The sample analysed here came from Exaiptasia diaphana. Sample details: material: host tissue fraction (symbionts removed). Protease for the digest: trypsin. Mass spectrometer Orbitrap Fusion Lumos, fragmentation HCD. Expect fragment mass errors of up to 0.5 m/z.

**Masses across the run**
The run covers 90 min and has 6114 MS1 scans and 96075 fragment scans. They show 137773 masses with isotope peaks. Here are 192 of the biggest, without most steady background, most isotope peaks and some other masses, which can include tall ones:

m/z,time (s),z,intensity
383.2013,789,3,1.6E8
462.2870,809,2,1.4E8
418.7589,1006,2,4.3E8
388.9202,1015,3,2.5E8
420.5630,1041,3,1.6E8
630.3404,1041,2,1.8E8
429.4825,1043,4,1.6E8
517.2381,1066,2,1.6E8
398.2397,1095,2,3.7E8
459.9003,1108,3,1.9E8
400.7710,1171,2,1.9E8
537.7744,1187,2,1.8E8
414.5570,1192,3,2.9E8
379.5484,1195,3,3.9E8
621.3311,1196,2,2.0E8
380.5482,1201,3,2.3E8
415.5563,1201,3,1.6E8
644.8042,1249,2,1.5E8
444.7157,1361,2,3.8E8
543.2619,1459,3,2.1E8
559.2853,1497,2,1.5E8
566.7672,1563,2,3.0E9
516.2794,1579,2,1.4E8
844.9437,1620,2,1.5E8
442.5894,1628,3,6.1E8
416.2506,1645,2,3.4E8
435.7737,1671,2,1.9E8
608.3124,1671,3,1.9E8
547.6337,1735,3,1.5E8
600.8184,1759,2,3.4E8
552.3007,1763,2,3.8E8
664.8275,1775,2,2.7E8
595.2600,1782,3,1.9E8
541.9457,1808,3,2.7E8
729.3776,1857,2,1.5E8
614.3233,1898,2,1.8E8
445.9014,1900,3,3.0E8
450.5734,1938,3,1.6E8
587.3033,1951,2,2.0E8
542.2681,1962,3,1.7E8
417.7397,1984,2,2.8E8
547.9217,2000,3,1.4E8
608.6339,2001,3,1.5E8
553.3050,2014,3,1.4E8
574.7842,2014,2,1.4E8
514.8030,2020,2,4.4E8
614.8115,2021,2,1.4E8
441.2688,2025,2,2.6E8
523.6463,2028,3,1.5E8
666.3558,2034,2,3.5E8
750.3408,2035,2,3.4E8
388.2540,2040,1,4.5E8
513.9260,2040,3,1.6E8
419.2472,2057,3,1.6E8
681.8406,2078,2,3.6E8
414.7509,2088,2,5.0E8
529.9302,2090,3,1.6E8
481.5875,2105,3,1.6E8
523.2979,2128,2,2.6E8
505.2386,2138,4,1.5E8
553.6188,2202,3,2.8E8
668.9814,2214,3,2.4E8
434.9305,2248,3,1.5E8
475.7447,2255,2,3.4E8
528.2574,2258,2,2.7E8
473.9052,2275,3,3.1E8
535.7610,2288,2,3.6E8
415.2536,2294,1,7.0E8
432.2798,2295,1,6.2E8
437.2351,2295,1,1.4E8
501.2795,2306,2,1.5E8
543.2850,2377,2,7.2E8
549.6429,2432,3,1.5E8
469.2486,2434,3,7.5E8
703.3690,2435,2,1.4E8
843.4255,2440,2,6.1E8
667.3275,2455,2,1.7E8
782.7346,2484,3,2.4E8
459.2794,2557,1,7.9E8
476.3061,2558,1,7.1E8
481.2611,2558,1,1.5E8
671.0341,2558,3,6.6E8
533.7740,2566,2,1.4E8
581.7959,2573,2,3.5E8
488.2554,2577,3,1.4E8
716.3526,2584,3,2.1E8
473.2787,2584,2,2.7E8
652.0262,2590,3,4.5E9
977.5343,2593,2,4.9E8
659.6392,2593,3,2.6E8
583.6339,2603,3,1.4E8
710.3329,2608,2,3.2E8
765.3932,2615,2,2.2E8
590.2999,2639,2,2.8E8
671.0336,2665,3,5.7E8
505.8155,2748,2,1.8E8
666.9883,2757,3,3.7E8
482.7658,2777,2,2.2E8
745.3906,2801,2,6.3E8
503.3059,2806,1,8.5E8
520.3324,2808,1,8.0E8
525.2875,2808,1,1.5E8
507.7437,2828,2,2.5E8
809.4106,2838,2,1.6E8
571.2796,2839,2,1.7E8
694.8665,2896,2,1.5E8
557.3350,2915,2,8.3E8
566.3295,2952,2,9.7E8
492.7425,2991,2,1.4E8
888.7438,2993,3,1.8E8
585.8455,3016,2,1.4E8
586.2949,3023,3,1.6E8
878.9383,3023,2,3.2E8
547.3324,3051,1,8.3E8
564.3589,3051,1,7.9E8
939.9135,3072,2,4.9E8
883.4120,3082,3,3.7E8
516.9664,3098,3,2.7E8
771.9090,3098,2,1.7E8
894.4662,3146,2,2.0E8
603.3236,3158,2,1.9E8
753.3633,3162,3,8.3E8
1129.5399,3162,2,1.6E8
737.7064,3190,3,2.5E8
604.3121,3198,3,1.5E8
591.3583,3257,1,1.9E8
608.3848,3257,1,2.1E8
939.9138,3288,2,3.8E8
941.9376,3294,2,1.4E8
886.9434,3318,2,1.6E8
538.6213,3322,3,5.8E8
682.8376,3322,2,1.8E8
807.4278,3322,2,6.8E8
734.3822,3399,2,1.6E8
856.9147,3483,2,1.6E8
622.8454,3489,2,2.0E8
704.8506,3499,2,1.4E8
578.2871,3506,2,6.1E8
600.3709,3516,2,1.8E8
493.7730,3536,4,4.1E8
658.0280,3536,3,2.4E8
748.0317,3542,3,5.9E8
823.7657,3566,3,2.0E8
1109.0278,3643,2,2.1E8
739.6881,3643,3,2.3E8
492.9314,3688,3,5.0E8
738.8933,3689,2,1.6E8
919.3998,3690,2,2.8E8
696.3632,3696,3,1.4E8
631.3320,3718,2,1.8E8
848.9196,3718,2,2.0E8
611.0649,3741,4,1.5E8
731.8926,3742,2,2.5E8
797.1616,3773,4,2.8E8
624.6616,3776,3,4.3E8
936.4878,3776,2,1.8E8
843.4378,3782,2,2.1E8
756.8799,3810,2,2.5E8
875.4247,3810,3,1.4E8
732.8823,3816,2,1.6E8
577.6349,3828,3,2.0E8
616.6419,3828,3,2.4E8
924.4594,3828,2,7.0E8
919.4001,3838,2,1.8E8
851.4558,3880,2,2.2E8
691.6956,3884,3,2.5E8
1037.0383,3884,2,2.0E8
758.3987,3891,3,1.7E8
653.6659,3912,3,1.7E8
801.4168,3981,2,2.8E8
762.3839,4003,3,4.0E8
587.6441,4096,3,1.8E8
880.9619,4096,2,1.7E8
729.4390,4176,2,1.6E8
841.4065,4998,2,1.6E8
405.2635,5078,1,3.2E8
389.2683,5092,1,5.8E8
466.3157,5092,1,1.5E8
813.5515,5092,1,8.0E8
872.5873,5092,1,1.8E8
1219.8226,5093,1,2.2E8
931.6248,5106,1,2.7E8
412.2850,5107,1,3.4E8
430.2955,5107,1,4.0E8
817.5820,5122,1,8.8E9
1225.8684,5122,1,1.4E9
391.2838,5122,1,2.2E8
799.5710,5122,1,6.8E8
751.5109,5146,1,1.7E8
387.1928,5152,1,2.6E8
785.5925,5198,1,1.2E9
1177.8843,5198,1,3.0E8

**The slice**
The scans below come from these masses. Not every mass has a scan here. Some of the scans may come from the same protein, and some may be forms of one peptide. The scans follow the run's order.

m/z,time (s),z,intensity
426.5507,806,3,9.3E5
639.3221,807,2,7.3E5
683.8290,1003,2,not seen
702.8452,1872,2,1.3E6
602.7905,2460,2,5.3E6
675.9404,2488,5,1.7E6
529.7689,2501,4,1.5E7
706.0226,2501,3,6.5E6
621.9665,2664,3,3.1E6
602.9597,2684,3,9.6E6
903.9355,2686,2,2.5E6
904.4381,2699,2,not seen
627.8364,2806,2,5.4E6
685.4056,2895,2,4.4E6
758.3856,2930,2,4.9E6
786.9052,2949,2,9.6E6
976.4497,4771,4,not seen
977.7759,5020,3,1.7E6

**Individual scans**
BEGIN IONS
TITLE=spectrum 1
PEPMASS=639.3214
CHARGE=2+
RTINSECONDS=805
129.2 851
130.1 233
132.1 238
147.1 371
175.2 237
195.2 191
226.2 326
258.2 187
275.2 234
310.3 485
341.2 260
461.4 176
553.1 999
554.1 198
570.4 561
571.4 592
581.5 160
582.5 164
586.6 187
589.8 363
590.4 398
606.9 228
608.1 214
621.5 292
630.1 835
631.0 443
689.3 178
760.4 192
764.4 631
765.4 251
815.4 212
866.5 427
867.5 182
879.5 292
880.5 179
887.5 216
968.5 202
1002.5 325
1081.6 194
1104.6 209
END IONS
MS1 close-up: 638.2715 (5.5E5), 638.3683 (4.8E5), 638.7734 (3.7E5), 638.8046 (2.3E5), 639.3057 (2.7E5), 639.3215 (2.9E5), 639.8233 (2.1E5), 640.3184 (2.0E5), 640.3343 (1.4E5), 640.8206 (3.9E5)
Candidates:
  VPTNPDKTDYK (99%)
Source protein: Uncharacterized protein (A0A913XHY4)
Matched peaks:
  129.2 y1-H2O
  630.1 p-H2O 2+
  310.3 y2
  866.5 y7
  147.1 y1
  589.8 y10 2+
  968.5 b9
  1081.6 y9
  867.5 y7 M+1

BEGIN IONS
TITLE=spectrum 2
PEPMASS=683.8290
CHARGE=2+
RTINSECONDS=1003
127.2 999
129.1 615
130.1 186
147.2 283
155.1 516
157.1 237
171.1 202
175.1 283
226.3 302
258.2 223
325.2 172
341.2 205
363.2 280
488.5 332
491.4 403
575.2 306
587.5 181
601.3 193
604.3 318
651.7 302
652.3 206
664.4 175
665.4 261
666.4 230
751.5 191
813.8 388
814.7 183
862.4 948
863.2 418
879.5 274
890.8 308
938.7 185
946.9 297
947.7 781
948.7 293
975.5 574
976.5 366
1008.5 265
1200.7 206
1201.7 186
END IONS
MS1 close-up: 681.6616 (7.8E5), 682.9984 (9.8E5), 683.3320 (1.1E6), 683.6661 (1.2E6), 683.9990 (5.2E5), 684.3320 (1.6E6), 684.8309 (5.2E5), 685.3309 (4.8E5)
Candidates:
  VGTTEQM(+15.99)LGASEK (99%)
Source protein: SH3 domain-containing GRB2-like protein B1 (A0A913WQ48)
Matched peaks:
  129.1 a2
  491.4 y5
  488.5 b5
  604.3 y6
  147.2 y1
  363.2 y3
  879.5 y8
  1008.5 y9
  157.1 b2
  258.2 b3
  341.2 b4-H2O
  751.5 y7

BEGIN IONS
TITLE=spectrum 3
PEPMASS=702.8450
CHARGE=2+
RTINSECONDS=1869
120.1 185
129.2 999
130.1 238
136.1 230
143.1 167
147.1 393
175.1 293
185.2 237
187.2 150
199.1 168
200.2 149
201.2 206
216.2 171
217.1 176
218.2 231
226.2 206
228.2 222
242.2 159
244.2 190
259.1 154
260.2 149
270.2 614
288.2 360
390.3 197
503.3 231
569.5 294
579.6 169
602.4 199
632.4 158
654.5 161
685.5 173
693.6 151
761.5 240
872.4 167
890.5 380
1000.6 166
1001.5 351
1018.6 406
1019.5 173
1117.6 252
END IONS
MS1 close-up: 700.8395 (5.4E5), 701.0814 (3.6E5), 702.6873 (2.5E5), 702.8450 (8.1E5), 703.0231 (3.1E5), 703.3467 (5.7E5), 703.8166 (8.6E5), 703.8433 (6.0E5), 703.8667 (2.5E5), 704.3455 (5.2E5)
Candidates:
  SSLVQEEELGDAK (99%)
Source protein: Epidermal growth factor receptor substrate 15-like 1 (A0A913WY62)
Matched peaks:
  129.2 y1-H2O
  270.2 b3-H2O
  1018.6 y9
  147.1 a2 or y1
  890.5 y8
  288.2 b3
  1001.5 y9-NH3
  175.1 b2
  1117.6 y10
  761.5 y7
  503.3 y5
  218.2 y2
  201.2 y2-NH3
  390.3 y4
  1019.5 y9 M+1
  872.4 y8-H2O
  1000.6 y9-H2O
  632.4 y6

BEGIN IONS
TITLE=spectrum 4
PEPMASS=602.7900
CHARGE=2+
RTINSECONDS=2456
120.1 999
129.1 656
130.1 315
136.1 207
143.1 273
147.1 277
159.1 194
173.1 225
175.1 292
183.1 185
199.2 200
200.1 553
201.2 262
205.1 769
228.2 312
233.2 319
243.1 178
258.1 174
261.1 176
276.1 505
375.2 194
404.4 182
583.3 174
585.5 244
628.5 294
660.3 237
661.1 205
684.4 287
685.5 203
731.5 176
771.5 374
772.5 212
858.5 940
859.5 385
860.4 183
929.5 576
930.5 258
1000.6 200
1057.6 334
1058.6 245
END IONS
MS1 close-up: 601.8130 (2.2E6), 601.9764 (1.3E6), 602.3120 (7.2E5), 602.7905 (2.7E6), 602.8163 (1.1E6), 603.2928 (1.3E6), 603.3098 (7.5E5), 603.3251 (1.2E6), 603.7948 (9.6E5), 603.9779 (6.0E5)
Candidates:
  FGAASSTFFNR (99%)
Source protein: SH3 domain-containing GRB2-like protein B1 (A0A913WQ48)
Matched peaks:
  858.5 y7
  205.1 b2
  929.5 y8
  276.1 b3
  859.5 y7 M+1
  771.5 y6
  1057.6 y10
  175.1 y1
  684.4 y5
  930.5 y8 M+1
  1058.6 y10 M+1
  772.5 y6 M+1
  1000.6 y9
  583.3 y4
  258.1 b3-H2O

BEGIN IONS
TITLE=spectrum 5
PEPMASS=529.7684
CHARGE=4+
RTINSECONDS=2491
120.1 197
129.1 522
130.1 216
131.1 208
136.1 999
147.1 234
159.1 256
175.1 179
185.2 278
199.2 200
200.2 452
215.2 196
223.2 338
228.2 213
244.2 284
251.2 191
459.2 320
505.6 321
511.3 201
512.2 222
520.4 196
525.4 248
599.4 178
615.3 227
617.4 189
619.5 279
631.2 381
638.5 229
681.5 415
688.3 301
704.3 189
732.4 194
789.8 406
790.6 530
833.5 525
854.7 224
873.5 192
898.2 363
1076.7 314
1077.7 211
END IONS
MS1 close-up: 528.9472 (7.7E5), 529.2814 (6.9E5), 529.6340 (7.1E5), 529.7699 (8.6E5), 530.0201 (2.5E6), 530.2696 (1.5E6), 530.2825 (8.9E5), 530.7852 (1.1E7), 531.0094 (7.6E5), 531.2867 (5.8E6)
Candidates:
  YSASEGDDSKPVELILHGAK (90%)
Source protein: Uncharacterized protein (A0A913XHY4)
Matched peaks:
  136.1 Imm-Y
  129.1 y1-H2O
  200.2 y2-H2O
  789.8 y15 2+
  898.2 y17 2+
  223.2 a2
  1076.7 y10
  525.4 y5
  147.1 y1
  638.5 y6
  854.7 y16 2+
  1077.7 y10 M+1
  251.2 b2
  704.3 y13 2+
  599.4 y17 3+

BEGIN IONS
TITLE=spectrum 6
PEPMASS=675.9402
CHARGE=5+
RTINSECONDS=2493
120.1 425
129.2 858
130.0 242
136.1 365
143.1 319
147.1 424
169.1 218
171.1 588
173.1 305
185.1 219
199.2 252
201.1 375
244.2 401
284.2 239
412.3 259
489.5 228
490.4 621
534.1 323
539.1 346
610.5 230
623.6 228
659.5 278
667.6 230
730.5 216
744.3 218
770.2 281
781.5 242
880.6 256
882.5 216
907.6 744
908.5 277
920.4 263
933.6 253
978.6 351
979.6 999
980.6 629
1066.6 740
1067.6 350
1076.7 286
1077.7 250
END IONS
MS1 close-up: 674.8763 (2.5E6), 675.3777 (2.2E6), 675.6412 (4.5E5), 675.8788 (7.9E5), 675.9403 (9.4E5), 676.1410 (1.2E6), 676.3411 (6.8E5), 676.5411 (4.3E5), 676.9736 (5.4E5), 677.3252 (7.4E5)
Candidates:
  VPTNPDKTDYKYSASEGDDSKPVELILHGAK with an M+1 precursor (60%)
  another sequence or form (40%)
Source protein: Uncharacterized protein (A0A913XHY4), if the peptide is right
Matched peaks:
  979.6 y9
  129.2 y1-H2O
  980.6 y9 M+1
  490.4 y9 2+
  147.1 y1
  201.1 y2-NH3
  136.1 Imm-Y
  539.1 y10 2+
  1076.7 y10
  412.3 y4 or b4
  880.6 y8
  933.6 y18 2+
  169.1 a2

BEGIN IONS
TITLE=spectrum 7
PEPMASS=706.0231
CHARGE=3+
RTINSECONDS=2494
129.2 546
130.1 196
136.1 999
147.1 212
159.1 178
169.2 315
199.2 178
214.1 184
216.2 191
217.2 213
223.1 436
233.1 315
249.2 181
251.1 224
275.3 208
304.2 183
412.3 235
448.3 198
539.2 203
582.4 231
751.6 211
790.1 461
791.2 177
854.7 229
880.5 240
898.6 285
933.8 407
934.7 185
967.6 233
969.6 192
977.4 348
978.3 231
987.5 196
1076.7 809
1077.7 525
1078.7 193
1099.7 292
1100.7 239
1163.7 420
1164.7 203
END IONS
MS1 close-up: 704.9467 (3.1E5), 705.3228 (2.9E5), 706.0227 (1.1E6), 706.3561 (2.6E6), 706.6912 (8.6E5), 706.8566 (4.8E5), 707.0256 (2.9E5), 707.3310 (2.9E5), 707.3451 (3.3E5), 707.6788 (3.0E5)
The same neutral mass as scan 5, in a different charge state and at about the same time. The peaks in common include that scan's b2, y1, y10, y15 2+ and y16 2+.
Candidates:
  YSASEGDDSKPVELILHGAK (99%)
Source protein: Uncharacterized protein (A0A913XHY4)
Matched peaks:
  136.1 Imm-Y
  1076.7 y10
  129.2 y1-H2O
  1077.7 y10 M+1
  790.1 y15 2+
  223.1 a2
  933.8 y18 2+
  977.4 y19 2+
  233.1 b2-H2O
  880.5 y8
  412.3 y4
  854.7 y16 2+
  251.1 b2
  147.1 y1
  751.6 y7
  275.3 y3
  539.2 y10 2+
  304.2 b3-H2O

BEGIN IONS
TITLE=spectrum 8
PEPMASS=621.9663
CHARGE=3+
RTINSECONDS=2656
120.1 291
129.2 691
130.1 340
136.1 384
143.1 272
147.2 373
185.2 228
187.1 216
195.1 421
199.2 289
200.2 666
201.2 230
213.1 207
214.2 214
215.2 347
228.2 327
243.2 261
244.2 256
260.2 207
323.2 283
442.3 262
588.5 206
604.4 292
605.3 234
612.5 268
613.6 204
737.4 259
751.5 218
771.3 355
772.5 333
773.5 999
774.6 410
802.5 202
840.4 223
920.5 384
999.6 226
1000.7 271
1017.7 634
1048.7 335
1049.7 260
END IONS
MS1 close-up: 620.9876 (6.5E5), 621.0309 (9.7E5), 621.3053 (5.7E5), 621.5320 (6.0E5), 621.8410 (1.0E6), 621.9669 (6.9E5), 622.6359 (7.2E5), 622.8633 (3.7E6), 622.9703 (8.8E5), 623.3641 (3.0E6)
Candidates:
  DAGH(+57.02)EFGPGTSYGSALIK (20%)
  (+57.02)-DAGHEFGPGTSYGSALIK (10%)
  another sequence or form (70%)
Same sequence; the site is what is uncertain.
Source protein: SH3 domain-containing GRB2-like protein B1 (A0A913WQ48), if the peptide is right
Matched peaks under the best match:
  129.2 y1-H2O
  136.1 Imm-Y
  147.2 y1
  771.3 b7
  120.1 Imm-F
  243.2 y2-NH3
  737.4 b15-H2O 2+
  840.4 a8
  751.5 y7
  187.1 b2
  260.2 y2
  588.5 y6

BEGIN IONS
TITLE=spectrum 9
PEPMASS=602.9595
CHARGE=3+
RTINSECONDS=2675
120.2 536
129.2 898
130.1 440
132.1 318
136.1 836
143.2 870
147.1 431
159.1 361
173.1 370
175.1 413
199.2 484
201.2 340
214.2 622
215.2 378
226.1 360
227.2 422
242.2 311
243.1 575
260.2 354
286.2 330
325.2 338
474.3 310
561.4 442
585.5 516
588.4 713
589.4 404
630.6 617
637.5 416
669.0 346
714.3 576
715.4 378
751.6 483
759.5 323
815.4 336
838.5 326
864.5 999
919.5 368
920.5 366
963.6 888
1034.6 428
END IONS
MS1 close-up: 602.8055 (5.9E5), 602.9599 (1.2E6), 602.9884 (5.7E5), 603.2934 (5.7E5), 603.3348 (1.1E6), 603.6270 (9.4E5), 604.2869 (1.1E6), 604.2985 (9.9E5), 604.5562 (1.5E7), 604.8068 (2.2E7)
Candidates:
  DAGHEFGPGTSYGSALIK (90%)
Source protein: SH3 domain-containing GRB2-like protein B1 (A0A913WQ48)
Matched peaks:
  129.2 y1-H2O
  136.1 Imm-Y
  588.4 y6
  714.3 b7 or y14 2+
  120.2 Imm-F
  751.6 y7
  147.1 y1
  159.1 a2
  260.2 y2
  838.5 y8
  242.2 y2-H2O

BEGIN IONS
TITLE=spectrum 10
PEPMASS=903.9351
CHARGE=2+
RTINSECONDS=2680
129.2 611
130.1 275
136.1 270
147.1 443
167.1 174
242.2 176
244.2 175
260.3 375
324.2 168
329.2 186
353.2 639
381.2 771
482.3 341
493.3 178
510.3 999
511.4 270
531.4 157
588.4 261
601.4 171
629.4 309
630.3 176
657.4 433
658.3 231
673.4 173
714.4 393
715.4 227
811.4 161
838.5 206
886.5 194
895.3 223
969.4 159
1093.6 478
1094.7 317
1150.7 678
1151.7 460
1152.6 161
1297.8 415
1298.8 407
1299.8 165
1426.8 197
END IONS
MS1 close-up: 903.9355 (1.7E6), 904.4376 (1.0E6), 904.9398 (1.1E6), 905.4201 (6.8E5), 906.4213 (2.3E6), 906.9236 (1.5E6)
The same neutral mass as scan 9, at another charge and at about the same time. The peaks in common include that scan's y1, y2, y6 and y8.
Candidates:
  DAGHEFGPGTSYGSALIK (99%)
Source protein: SH3 domain-containing GRB2-like protein B1 (A0A913WQ48)
Matched peaks:
  510.3 b5
  381.2 b4
  1150.7 y12
  353.2 a4
  129.2 y1-H2O
  1093.6 y11
  1151.7 y12 M+1
  147.1 y1
  657.4 b6
  1297.8 y13
  1298.8 y13 M+1
  714.4 b7
  260.3 y2
  482.3 a5
  1094.7 y11 M+1
  511.4 b5 M+1
  136.1 Imm-Y
  588.4 y6
  658.3 b6 M+1
  715.4 b7 M+1
  895.3 p-H2O 2+
  838.5 y8
  1426.8 y14
  493.3 b5-NH3
  242.2 y2-H2O
  244.2 b3
  601.4 b12-H2O 2+
  811.4 b8
  969.4 b10
  531.4 y5

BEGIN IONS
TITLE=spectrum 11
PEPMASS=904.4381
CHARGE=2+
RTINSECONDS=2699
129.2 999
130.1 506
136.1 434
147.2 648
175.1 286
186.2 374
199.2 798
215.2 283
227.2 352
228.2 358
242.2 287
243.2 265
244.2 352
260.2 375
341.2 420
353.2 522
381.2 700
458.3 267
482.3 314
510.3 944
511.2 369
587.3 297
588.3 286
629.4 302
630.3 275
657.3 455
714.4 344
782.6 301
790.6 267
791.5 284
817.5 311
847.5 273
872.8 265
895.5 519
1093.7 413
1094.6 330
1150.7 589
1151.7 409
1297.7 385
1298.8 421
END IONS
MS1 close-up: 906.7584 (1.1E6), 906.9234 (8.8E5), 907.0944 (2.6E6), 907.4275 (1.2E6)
Candidates:
  DAGHEFGPGTSYGSALIK with an M+1 precursor (90%)
Source protein: SH3 domain-containing GRB2-like protein B1 (A0A913WQ48)
Matched peaks:
  129.2 y1-H2O
  510.3 b5
  381.2 b4
  147.2 y1
  1150.7 y12
  353.2 a4
  657.3 b6
  136.1 Imm-Y
  1093.7 y11
  1151.7 y12 M+1
  1297.7 y13
  260.2 y2
  511.2 b5 M+1
  244.2 b3
  714.4 b7
  1094.6 y11 M+1
  482.3 a5
  782.6 y15 2+
  242.2 y2-H2O

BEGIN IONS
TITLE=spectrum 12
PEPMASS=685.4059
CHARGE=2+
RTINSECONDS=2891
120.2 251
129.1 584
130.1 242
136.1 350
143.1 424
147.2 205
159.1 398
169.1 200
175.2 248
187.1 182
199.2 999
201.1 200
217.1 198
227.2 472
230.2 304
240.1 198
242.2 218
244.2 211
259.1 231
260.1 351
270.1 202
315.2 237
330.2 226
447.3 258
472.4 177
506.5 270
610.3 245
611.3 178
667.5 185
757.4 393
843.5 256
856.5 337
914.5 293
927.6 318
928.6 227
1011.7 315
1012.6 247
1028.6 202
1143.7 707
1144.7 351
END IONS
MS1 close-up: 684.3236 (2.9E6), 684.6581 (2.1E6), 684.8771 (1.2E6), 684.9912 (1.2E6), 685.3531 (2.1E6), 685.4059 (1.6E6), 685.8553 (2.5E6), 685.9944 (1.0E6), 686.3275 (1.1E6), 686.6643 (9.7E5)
Candidates:
  IISELQLQIQGK (90%)
Source protein: Epidermal growth factor receptor substrate 15-like 1 (A0A913WY62)
Matched peaks:
  199.2 a2
  1143.7 y10
  129.1 y1-H2O
  227.2 b2
  1144.7 y10 M+1
  927.6 y8
  315.2 y3-NH3
  928.6 y8 M+1
  147.2 y1
  667.5 b6-NH3
  187.1 y2-NH3

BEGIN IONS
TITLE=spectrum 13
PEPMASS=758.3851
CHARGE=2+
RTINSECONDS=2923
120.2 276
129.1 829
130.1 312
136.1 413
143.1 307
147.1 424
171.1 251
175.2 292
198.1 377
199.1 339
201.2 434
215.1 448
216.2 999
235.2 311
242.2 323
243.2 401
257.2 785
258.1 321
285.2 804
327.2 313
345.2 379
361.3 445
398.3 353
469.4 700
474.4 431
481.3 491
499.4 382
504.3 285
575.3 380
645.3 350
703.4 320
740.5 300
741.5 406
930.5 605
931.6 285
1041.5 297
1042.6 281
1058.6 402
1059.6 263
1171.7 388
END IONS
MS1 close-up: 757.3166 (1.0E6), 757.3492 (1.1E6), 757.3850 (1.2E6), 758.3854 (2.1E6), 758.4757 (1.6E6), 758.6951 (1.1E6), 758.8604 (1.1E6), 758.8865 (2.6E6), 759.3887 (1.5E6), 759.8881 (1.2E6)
Candidates:
  NTEIQNLQADLEK (99%)
Source protein: Epidermal growth factor receptor substrate 15-like 1 (A0A913WY62)
Matched peaks:
  216.2 b2
  129.1 y1-H2O
  930.5 y8
  147.1 y1
  1058.6 y9
  1171.7 y10
  575.3 y5
  345.2 b3
  198.1 b2-H2O
  703.4 y6
  327.2 b3-H2O
  1041.5 y9-NH3
  504.3 y4
  931.6 y8 M+1
  1059.6 y9 M+1

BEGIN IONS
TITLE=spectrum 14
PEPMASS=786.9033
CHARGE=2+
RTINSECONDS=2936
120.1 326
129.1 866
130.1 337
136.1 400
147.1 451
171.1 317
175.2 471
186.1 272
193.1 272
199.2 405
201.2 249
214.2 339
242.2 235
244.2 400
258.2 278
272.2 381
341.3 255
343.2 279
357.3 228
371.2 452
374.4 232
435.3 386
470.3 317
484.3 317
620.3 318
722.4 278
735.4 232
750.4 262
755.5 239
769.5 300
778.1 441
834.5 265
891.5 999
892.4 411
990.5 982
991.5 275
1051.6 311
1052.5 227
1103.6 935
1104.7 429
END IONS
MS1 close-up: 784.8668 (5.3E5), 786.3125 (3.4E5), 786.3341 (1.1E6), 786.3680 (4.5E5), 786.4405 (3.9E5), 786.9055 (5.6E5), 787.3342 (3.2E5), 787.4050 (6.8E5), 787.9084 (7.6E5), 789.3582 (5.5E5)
Candidates:
  VVDGVIVGVDVC(+57.02)GER (99%)
Source protein: Uncharacterized protein (A0A913XHY4)
Matched peaks:
  891.5 y8
  990.5 y9
  1103.6 y10
  175.2 y1
  371.2 b4
  778.1 p-H2O 2+
  1104.7 y10 M+1
  892.4 y8 M+1
  199.2 b2
  620.3 y5
  171.1 a2
  470.3 b5
  343.2 a4 or y3-H2O
  722.4 b8-NH3
  991.5 y9 M+1
  834.5 y7
  735.4 y6

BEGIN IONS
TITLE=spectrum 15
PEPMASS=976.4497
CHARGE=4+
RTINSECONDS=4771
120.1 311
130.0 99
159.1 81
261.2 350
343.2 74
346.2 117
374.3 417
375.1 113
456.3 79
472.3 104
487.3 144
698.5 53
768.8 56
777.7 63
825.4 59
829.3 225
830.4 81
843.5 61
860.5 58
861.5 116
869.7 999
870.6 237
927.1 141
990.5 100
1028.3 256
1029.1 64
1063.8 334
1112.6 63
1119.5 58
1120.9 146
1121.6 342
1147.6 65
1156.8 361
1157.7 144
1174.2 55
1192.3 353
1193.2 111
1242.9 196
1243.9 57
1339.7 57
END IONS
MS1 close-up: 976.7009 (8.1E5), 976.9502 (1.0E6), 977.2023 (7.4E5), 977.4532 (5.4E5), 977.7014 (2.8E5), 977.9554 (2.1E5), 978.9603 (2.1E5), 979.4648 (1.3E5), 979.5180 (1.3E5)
Candidates:
  (+42.01)-AFILDNLSSDDWTAADATTDPSSQGYKEYLIC(+57.02)HR (99%)
Source protein: Uncharacterized protein (A0A913XHY4)
Matched peaks:
  869.7 y14 2+
  374.3 b3
  1156.8 y20 2+
  1192.3 y21 2+
  261.2 b2
  1063.8 y18 2+
  120.1 Imm-F
  1028.3 y17 2+
  1242.9 y22 2+
  1120.9 y19 2+
  487.3 b4
  927.1 y15 2+
  346.2 a3
  861.5 y6
  375.1 b3 M+1
  472.3 y3
  990.5 y7
  159.1 Imm-W
  1147.6 y20-H2O 2+
  777.7 y12 2+
  843.5 y6-H2O

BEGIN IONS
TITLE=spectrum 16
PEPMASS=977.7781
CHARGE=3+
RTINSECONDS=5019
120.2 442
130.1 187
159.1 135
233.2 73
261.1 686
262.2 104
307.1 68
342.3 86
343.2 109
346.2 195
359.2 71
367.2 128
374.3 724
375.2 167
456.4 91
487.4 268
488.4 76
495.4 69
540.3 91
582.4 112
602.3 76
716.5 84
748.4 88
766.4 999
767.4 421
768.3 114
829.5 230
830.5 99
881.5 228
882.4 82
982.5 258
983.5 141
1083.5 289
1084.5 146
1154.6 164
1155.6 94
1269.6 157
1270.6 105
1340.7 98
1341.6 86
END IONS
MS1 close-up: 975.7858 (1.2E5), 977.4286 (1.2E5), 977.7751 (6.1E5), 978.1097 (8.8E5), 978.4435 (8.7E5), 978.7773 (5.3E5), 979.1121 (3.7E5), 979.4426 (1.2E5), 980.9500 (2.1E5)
Compared with scan 15, this peptide measures about 971.46 Da lighter. The peaks in common include scan 15's b2, b3 and b4.
Candidates:
  (+42.01)-AFILDNLSSDDWTAADATTDPSSQGYK (99%)
Source protein: Uncharacterized protein (A0A913XHY4)
Matched peaks:
  766.4 y7
  374.3 b3
  261.1 b2
  120.2 Imm-F
  767.4 y7 M+1
  1083.5 y10
  487.4 b4
  982.5 y9
  829.5 b7
  881.5 y8
  346.2 a3
  130.1 y1-NH3
  375.2 b3 M+1
  1154.6 y11
  1269.6 y12
  1084.5 y10 M+1
  983.5 y9 M+1
  159.1 Imm-W
  367.2 y3
  582.4 y5
  1270.6 y12 M+1
  830.5 b7 M+1
  1340.7 y13
  1155.6 y11 M+1
  1341.6 y13 M+1
  716.5 b6
  882.4 y8 M+1
  488.4 b4 M+1
  602.3 b5
  233.2 a2
  495.4 y4

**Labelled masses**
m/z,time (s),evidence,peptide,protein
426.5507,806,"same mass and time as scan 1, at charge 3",VPTNPDKTDYK,Uncharacterized protein (A0A913XHY4)
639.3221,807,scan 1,VPTNPDKTDYK,Uncharacterized protein (A0A913XHY4)
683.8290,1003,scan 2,VGTTEQM(+15.99)LGASEK,SH3 domain-containing GRB2-like protein B1 (A0A913WQ48)
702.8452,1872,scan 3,SSLVQEEELGDAK,Epidermal growth factor receptor substrate 15-like 1 (A0A913WY62)
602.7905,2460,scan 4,FGAASSTFFNR,SH3 domain-containing GRB2-like protein B1 (A0A913WQ48)
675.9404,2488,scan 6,VPTNPDKTDYKYSASEGDDSKPVELILHGAK with an M+1 precursor (uncertain),"Uncharacterized protein (A0A913XHY4), if the peptide is right"
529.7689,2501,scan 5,YSASEGDDSKPVELILHGAK,Uncharacterized protein (A0A913XHY4)
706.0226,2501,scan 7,YSASEGDDSKPVELILHGAK,Uncharacterized protein (A0A913XHY4)
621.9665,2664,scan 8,DAGH(+57.02)EFGPGTSYGSALIK (only a guess),"SH3 domain-containing GRB2-like protein B1 (A0A913WQ48), if the peptide is right"
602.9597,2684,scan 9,DAGHEFGPGTSYGSALIK,SH3 domain-containing GRB2-like protein B1 (A0A913WQ48)
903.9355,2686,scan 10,DAGHEFGPGTSYGSALIK,SH3 domain-containing GRB2-like protein B1 (A0A913WQ48)
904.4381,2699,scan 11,DAGHEFGPGTSYGSALIK with an M+1 precursor,SH3 domain-containing GRB2-like protein B1 (A0A913WQ48)
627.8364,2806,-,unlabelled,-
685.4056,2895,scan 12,IISELQLQIQGK,Epidermal growth factor receptor substrate 15-like 1 (A0A913WY62)
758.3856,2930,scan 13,NTEIQNLQADLEK,Epidermal growth factor receptor substrate 15-like 1 (A0A913WY62)
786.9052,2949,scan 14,VVDGVIVGVDVC(+57.02)GER,Uncharacterized protein (A0A913XHY4)
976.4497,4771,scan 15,(+42.01)-AFILDNLSSDDWTAADATTDPSSQGYKEYLIC(+57.02)HR,Uncharacterized protein (A0A913XHY4)
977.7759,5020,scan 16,(+42.01)-AFILDNLSSDDWTAADATTDPSSQGYK,Uncharacterized protein (A0A913XHY4)

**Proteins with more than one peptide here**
- Scans 1, 5, 7, 14, 15 and 16: 5 peptides of Uncharacterized protein (A0A913XHY4). These scans cover residues 2-66 and 81-95 of its 99 residues. Scan 6 may belong here too.
- Scans 2, 4, 9, 10 and 11: 3 peptides of SH3 domain-containing GRB2-like protein B1 (A0A913WQ48). These scans cover residues 23-33 and 115-145 of its 377 residues. Scan 8 may belong here too.
- Scans 3, 12 and 13: 3 peptides of Epidermal growth factor receptor substrate 15-like 1 (A0A913WY62). These scans cover residues 406-418, 464-475 and 478-490 of its 775 residues.